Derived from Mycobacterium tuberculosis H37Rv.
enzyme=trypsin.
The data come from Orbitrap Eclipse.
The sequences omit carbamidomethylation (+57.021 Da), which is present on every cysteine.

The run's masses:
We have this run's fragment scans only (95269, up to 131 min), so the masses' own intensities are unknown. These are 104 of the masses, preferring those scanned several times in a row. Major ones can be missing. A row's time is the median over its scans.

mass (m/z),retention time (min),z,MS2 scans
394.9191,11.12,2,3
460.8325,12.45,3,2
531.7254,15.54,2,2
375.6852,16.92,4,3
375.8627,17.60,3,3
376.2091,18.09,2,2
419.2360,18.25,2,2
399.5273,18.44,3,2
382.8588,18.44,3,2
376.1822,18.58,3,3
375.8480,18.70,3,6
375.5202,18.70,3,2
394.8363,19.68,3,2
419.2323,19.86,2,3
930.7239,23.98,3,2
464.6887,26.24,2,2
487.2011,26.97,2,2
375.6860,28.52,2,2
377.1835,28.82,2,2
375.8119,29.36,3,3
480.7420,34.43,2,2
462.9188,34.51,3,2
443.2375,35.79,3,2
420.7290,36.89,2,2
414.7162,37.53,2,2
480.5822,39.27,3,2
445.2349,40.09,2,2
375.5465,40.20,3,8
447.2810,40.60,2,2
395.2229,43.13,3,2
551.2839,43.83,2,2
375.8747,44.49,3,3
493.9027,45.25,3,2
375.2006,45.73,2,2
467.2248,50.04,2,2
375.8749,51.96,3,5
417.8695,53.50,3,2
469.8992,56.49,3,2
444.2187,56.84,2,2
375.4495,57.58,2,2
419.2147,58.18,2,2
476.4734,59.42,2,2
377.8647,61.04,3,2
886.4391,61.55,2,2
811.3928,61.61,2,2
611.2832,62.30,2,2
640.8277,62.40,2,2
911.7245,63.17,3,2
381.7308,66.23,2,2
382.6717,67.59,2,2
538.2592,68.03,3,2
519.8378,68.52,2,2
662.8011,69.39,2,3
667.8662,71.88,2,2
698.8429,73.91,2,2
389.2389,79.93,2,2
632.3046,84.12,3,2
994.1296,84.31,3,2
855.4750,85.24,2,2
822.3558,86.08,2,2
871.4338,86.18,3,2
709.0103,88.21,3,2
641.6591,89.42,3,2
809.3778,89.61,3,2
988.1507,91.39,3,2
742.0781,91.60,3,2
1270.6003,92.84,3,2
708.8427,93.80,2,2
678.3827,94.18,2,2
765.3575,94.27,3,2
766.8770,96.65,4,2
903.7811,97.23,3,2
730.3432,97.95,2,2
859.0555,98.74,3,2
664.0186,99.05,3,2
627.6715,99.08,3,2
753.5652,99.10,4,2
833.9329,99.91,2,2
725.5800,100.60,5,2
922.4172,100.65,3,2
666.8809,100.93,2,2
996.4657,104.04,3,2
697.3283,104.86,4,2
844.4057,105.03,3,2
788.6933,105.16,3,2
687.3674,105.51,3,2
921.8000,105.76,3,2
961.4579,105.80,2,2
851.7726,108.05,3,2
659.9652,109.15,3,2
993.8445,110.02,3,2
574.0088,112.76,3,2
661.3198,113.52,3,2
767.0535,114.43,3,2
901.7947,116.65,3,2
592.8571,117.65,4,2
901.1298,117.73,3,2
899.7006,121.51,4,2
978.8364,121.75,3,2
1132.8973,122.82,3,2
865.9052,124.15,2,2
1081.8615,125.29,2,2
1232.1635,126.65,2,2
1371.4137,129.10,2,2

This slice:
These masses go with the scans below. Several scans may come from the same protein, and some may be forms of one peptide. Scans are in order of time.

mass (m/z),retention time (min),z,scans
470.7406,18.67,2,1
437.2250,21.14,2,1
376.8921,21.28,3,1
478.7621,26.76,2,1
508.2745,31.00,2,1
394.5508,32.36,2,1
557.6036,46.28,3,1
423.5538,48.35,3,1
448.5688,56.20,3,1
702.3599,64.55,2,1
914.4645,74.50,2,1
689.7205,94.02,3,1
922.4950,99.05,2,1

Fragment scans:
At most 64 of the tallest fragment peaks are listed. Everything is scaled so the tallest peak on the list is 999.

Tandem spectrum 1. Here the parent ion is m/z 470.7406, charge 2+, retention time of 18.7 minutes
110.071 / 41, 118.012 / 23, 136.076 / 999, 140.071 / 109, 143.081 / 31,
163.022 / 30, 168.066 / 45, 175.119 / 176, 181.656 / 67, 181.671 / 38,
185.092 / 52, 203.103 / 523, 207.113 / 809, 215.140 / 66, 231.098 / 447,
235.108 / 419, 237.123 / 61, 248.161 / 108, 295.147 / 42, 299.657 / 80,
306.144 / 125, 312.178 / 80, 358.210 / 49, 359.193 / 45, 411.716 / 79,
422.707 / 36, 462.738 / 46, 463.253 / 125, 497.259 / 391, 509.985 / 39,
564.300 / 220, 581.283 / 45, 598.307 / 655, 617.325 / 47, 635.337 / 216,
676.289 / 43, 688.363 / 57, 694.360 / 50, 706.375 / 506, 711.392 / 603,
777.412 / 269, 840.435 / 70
Fragment ions:
248.16 → y2 +TK
463.25 → y4 +SQ
564.30 → y5 +T
635.34 → y6 +A
706.38 → y7 +A
777.41 → y8 +A
235.11 → b2 +YA
306.14 → b3 +A
358.21 → y3-H2O
359.19 → y3-NH3
617.33 → y6-H2O
688.36 → y7-H2O
676.29 → b7-NH3
207.11 → a2
143.08 → AA internal
136.08 → immonium Y
Best hit: YAAATSQTK - 0.99
From: Superoxide dismutase [Fe] (sodB, P9WGE7)
Apparently also in the isolation window: TELTGQHR, 2+, precursor 471.24. Ions: y1 175.12, b2 231.10, y2 312.18, y4 497.26, y5 598.31, y6 711.39, y7 840.44

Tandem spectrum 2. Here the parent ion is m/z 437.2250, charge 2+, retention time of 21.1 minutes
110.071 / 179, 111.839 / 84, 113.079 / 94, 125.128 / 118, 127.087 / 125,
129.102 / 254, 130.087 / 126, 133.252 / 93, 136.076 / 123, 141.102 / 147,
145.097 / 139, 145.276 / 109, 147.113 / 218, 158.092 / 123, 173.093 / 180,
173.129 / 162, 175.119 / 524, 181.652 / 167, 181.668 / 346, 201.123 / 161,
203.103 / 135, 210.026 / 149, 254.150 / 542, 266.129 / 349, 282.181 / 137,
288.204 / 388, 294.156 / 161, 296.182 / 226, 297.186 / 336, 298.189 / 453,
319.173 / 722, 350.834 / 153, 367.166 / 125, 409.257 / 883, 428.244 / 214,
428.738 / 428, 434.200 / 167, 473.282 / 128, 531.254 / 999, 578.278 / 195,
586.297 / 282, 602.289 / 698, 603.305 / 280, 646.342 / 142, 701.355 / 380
Fragment ions:
175.12 → y1 +R
319.17 → y3 +GS
434.20 → y4 +D
531.25 → y5 +P
266.13 → y5++
602.29 → y6 +A
701.36 → y7 +V
173.09 → b2 +AT
158.09 → y1-NH3
254.15 → b3-H2O
145.10 → a2
Best hit: ATVAPDGSR - 0.99
From: Penicillin-binding protein PbpB (pbpB, L0T911)

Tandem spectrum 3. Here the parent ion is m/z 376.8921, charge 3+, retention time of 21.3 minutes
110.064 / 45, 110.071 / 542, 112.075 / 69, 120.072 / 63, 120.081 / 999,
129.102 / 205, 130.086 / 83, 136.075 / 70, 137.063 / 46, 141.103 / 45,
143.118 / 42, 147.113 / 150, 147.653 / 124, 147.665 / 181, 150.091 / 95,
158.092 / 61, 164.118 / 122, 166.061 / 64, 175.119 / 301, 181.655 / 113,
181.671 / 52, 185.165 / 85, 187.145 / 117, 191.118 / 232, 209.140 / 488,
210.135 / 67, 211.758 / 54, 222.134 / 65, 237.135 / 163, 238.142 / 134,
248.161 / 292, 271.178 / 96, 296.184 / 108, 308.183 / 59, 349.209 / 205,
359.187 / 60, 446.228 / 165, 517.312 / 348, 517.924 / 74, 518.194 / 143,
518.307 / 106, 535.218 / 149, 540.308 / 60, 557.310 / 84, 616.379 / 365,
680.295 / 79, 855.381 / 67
Fragment ions: none
Best hit: no peptide assigned

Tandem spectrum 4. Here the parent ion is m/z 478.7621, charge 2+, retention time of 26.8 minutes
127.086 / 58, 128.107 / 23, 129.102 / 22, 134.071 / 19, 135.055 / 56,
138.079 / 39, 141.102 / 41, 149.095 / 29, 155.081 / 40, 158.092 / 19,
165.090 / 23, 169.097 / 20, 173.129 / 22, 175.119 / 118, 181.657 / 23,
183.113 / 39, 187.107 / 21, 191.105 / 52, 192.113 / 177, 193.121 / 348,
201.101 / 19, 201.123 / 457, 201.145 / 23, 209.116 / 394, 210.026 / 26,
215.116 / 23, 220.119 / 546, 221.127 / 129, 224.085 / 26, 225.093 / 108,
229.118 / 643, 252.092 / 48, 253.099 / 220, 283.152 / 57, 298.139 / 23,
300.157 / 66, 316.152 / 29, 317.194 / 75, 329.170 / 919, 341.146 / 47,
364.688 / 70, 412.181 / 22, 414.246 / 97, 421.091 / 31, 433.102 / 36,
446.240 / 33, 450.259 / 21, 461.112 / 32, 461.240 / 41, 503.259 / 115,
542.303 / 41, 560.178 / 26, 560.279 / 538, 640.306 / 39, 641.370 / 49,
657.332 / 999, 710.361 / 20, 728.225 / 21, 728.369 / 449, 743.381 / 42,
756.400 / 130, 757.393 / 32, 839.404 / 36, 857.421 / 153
Fragment ions:
175.12 → y1 +R
317.19 → y3 +AA
414.25 → y4 +P
542.30 → y5 +Q
641.37 → y6 +V
756.40 → y7 +D
201.12 → b2 +VT
316.15 → b3 +D
158.09 → y1-NH3
183.11 → b2-H2O
298.14 → b3-H2O
173.13 → a2
Best hit: VTDVQPAAR - 0.90
From: Penicillin-binding protein PbpB (pbpB, L0T911)
Apparently also in the isolation window: VEAPGGEAAR, 2+, precursor 478.74. Ions: b2 229.12, b3 300.16, y5 503.26, y6 560.28, y7 657.33, y8 728.37

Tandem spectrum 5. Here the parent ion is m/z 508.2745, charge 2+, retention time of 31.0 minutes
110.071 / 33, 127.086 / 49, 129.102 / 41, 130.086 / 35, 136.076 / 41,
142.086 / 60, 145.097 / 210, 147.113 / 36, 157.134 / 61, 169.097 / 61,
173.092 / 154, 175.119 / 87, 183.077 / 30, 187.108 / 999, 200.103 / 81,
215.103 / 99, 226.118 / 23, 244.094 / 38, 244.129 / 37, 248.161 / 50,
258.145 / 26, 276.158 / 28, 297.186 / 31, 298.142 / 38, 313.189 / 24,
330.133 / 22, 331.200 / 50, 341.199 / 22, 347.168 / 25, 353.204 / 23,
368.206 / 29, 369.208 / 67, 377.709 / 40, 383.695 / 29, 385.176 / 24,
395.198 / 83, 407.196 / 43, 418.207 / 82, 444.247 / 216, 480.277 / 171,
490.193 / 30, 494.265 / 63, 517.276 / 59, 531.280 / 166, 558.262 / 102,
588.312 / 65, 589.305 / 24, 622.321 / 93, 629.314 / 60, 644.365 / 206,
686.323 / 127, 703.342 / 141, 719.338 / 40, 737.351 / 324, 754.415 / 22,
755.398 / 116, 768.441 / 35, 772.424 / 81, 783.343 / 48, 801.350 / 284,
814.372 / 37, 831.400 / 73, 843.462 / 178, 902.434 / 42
Fragment ions:
147.11 → y1 +K
276.16 → y2 +E
444.25 → y4 +PA
531.28 → y5 +S
644.37 → y6 +L
772.42 → y7 +Q
843.46 → y8 +A
173.09 → b2 +TA
244.13 → b3 +A
129.10 → y1-H2O
130.09 → y1-NH3
258.15 → y2-H2O
754.42 → y7-H2O
755.40 → y7-NH3
377.71 → y7-H2O++
226.12 → b3-H2O
145.10 → a2
298.14 → PAE internal
313.19 → AQL internal
385.18 → SPAE internal
Best hit: TAAQLSPAEK - 0.99
From: dITP/XTP pyrophosphatase (Rv1341, P9WMR7)
Apparently also in the isolation window: DVDGAYM(ox)TK, 2+, precursor 508.22. Ions: b2 215.10, y2 248.16, b3 330.13, y3 395.20, y4 558.26, y6 686.32, y7 801.35

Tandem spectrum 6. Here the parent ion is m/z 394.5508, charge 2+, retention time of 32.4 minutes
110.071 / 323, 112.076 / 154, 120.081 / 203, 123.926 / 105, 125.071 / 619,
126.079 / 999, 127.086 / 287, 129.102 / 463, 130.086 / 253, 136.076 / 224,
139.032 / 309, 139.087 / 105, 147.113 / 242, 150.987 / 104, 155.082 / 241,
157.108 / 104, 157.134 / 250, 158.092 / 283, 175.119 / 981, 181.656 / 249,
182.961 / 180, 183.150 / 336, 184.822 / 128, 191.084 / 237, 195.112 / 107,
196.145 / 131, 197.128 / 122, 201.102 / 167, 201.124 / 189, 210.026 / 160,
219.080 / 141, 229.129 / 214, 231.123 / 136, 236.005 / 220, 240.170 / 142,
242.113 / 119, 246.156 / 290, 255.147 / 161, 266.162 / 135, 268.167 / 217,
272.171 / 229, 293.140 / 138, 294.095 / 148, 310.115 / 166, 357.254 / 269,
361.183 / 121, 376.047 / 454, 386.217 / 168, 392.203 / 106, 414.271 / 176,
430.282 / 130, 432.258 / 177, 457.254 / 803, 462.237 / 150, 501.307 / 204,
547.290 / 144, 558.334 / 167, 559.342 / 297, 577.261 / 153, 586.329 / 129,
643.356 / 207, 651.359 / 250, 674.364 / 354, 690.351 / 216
Fragment ions: none
Best hit: none found

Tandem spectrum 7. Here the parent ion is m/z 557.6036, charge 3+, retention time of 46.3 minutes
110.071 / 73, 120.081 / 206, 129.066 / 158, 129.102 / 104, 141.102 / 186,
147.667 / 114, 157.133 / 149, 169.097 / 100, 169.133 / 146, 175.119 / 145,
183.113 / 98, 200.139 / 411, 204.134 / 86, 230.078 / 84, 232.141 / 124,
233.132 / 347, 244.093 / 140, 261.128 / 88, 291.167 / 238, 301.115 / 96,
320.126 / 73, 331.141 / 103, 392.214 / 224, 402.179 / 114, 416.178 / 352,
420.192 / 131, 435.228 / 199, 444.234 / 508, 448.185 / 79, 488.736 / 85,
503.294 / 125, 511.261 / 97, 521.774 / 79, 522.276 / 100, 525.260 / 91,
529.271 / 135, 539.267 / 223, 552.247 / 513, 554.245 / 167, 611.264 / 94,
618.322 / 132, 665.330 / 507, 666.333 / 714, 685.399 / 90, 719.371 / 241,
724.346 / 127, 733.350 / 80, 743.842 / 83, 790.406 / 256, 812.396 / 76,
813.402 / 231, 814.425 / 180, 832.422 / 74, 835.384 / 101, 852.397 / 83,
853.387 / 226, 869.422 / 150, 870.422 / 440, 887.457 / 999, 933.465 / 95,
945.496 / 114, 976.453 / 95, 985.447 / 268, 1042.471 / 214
Fragment ions:
175.12 → y1 +R
232.14 → y2 +G
618.32 → y6
733.35 → y7 +D
832.42 → y8 +V
933.47 → y9 +T
743.84 → y14++
157.13 → a2
110.07 → immonium H
Best hit: ALTEEGHTVDTVADGR - 0.90
From: Transcriptional regulatory protein TcrA (tcrA, O07776)

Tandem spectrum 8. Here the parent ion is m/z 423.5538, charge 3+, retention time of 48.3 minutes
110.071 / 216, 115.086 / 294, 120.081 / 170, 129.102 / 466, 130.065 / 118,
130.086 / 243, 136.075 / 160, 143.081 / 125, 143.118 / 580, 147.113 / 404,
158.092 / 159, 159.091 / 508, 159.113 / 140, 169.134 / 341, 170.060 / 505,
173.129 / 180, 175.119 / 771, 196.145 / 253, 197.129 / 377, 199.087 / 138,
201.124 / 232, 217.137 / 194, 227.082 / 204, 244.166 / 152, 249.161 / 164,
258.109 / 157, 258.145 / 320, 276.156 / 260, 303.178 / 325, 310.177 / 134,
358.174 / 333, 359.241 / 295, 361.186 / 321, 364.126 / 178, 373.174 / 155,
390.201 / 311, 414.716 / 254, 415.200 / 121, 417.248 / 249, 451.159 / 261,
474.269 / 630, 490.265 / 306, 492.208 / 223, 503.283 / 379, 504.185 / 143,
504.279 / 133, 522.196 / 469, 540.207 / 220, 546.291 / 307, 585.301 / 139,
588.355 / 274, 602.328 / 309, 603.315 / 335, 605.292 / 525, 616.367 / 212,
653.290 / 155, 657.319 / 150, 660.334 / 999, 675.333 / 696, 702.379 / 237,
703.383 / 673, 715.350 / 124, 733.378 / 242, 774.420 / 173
Fragment ions:
147.11 → y1 +K
276.16 → y2 +E
390.20 → y3 +N
503.28 → y4 +L
616.37 → y5 +L
540.21 → b5
653.29 → b6 +I
129.10 → y1-H2O
130.09 → y1-NH3
258.15 → y2-H2O
373.17 → y3-NH3
504.28 → y9-NH3++
364.13 → b3-H2O
451.16 → b4-H2O
522.20 → b5-H2O
110.07 → immonium H
Best hit: EDHSAILLNEK - 0.99
From: Superoxide dismutase [Fe] (sodB, P9WGE7)
Apparently also in the isolation window: AADLDLAR, 2+, precursor 422.73. Ions: b2 143.08, y1 175.12, b3 258.11, y3 359.24, y4 474.27, y6 702.38

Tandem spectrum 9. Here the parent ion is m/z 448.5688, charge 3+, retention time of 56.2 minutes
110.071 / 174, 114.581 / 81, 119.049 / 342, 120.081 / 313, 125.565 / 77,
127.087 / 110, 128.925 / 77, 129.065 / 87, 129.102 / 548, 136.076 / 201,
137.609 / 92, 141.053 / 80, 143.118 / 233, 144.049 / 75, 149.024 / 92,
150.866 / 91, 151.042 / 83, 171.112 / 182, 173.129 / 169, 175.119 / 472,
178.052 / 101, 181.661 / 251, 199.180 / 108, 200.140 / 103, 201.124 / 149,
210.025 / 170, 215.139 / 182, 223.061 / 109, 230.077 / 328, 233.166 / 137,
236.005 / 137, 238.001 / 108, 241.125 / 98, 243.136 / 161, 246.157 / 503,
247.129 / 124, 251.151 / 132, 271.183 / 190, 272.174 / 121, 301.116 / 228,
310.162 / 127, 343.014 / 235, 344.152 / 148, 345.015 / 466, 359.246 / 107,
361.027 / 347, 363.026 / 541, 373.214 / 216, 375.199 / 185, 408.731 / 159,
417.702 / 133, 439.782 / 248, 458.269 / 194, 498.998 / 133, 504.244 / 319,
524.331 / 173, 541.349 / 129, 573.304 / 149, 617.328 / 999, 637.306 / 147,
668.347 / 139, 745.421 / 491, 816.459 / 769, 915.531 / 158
Fragment ions:
175.12 → y1 +R
246.16 → y2 +A
375.20 → y3 +E
504.24 → y4 +E
617.33 → y5 +L
745.42 → y6 +K
373.21 → y6++
816.46 → y7 +A
408.73 → y7++
915.53 → y8 +V
458.27 → y8++
129.07 → b2 +GA
301.12 → AND internal
Best hit: GANDAVAKLEEAR - 0.99
From: Superoxide dismutase [Fe] (sodB, P9WGE7)

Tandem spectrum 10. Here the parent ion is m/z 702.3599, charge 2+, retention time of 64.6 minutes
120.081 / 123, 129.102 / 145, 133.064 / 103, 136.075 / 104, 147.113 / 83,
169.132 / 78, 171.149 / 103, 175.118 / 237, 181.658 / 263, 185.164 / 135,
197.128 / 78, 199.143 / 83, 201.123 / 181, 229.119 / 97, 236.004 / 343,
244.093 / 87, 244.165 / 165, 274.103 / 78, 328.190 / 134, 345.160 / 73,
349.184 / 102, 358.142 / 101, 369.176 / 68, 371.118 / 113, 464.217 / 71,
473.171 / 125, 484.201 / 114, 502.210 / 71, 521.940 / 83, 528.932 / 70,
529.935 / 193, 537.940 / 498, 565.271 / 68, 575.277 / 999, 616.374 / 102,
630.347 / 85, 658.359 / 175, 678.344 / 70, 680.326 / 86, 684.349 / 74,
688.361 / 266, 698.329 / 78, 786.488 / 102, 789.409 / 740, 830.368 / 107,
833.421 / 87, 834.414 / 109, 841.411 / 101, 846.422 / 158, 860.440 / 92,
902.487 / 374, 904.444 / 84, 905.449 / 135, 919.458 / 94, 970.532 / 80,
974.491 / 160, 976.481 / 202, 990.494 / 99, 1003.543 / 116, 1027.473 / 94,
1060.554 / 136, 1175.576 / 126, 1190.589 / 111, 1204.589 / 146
Fragment ions:
175.12 → y1 +R
349.18 → y3 +SS
575.28 → y5 +PE
688.36 → y6 +I
789.41 → y7 +T
902.49 → y8 +L
1003.54 → y9 +T
1060.55 → y10 +G
1175.58 → y11 +D
229.12 → b2 +LD
502.21 → b5 +DGT
484.20 → b5-H2O
698.33 → b7-H2O
201.12 → a2
274.10 → DGT internal
Best hit: LDDGTLTIPESSR - 0.90
From: Methyltransferase type 11 domain-containing protein (Rv1515c, P71794)

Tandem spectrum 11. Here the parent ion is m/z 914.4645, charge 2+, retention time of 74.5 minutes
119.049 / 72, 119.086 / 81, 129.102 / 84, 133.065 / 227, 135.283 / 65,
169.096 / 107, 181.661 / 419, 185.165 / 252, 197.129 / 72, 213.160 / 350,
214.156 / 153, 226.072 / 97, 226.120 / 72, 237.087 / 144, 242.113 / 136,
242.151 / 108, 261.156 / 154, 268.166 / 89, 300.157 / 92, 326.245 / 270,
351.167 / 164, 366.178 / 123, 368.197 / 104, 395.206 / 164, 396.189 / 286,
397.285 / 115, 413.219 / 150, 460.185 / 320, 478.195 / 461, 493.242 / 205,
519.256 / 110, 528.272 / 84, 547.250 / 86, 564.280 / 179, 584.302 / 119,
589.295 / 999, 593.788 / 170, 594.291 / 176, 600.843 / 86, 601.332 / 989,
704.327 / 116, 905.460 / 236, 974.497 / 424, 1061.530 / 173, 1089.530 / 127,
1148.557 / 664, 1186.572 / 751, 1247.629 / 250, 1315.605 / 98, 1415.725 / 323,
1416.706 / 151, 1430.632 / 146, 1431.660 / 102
Fragment ions:
261.16 → y2 +NK
601.33 → y6
974.50 → y9 +PFE
1061.53 → y10 +S
1148.56 → y11 +S
1247.63 → y12 +V
1415.73 → y14 +PA
242.15 → b2 +QL
413.22 → b4 +GN
129.10 → y1-H2O
584.30 → y6-NH3
395.21 → b4-H2O
396.19 → b4-NH3
493.24 → b5-NH3
564.28 → b6-NH3
214.16 → a2
905.46 → prec-H2O++
242.11 → PGS internal
268.17 → PAV internal
Best hit: QLGNPAVSSPFEPGSVNK - 0.90
From: Penicillin-binding protein PbpB (pbpB, L0T911)

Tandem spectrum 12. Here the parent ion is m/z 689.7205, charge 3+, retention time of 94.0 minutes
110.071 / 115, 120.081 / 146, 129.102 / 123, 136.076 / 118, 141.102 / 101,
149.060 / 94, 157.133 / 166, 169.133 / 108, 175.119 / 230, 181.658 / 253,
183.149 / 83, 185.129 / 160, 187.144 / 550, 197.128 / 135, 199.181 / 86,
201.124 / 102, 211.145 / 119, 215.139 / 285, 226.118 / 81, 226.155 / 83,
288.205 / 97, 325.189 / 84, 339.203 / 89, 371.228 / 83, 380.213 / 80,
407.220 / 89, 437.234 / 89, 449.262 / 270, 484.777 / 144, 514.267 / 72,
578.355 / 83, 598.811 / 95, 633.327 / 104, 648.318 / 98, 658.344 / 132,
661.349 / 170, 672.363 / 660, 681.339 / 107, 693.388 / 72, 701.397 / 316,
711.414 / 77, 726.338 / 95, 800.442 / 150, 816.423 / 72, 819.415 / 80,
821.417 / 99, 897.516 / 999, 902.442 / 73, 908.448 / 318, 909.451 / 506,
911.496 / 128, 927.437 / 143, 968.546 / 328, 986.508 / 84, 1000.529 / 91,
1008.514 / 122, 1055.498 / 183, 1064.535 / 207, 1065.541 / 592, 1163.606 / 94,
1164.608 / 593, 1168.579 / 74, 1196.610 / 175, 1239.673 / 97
Fragment ions:
175.12 → y1 +R
288.21 → y2 +L
701.40 → y6
897.52 → y8 +PV
449.26 → y8++
968.55 → y9 +A
484.78 → y9++
1239.67 → y12 +DGV
185.13 → b2 +AL
1000.53 → b11
711.41 → b8-H2O
157.13 → a2
325.19 → GVAP internal
Best hit: ALVTATTAVDGVAPVGEQVLR - 0.90
From: Mycothiol acetyltransferase (mshD, P9WJM7)
Apparently also in the isolation window: TIVGVSEDFAALR, 2+, precursor 689.37. Ions: b2 215.14, b4 371.23, y7 821.42, y8 908.45, y10 1064.54, y11 1163.61

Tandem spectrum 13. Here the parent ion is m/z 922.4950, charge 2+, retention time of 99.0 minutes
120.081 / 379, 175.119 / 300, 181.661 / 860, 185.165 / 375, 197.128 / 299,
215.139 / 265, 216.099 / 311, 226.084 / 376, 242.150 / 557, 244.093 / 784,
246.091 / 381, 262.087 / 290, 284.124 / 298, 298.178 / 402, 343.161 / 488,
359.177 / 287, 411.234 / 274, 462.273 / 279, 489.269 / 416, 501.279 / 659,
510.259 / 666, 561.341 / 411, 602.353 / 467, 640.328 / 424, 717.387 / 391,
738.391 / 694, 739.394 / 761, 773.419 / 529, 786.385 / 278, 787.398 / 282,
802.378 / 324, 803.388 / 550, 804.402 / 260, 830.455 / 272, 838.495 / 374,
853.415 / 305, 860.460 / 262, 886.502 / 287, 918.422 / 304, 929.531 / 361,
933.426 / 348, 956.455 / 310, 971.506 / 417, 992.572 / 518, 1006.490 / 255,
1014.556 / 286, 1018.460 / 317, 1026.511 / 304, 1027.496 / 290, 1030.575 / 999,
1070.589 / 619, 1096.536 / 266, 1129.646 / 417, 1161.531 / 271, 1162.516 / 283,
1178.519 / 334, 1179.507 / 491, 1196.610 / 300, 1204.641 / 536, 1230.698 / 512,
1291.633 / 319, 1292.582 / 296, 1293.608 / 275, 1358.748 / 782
Fragment ions:
838.50 → y8
992.57 → y10 +PG
1204.64 → y12 +PD
244.09 → b2 +EN
343.16 → b3 +V
640.33 → b6 +PLS
1006.49 → b10
226.08 → b2-H2O
216.10 → a2
Best hit: ENVPLSPDPGPPLVLQAT - 0.90
From: Penicillin-binding protein PbpB (pbpB, L0T911)
Apparently also in the isolation window: IANGMGATVTVLDINIDK, 2+, precursor 922.99. Ions: y4 489.27, y5 602.35, y7 830.46, y8 929.53, y9 1030.58, y10 1129.65, y11 1230.70, y13 1358.75

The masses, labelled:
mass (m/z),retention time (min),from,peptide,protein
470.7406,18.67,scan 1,YAAATSQTK,sodB
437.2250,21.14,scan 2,ATVAPDGSR,pbpB
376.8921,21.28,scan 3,no label,-
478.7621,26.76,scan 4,VTDVQPAAR,pbpB
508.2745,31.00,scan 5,TAAQLSPAEK,Rv1341
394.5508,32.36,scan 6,no label,-
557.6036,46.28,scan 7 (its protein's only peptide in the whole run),ALTEEGHTVDTVADGR,tcrA (rests on one peptide)
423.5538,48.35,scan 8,EDHSAILLNEK,sodB
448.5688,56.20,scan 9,GANDAVAKLEEAR,sodB
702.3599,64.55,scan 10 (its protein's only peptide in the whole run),LDDGTLTIPESSR,Methyltransferase type 11 domain-containing protein (P71794) (rests on one peptide)
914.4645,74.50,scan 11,QLGNPAVSSPFEPGSVNK,pbpB
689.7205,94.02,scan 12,ALVTATTAVDGVAPVGEQVLR,mshD
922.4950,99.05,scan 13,ENVPLSPDPGPPLVLQAT,pbpB

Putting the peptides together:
- Scans 1, 8 and 9: 3 peptides of Superoxide dismutase [Fe] (sodB, P9WGE7). These scans cover residues 39-51, 54-64 and 194-202 of its 207 residues.
- Scans 2, 4, 11 and 13: 4 peptides of Penicillin-binding protein PbpB (pbpB, L0T911). These scans cover residues 127-135, 372-389, 531-539 and 662-679 of its 679 residues.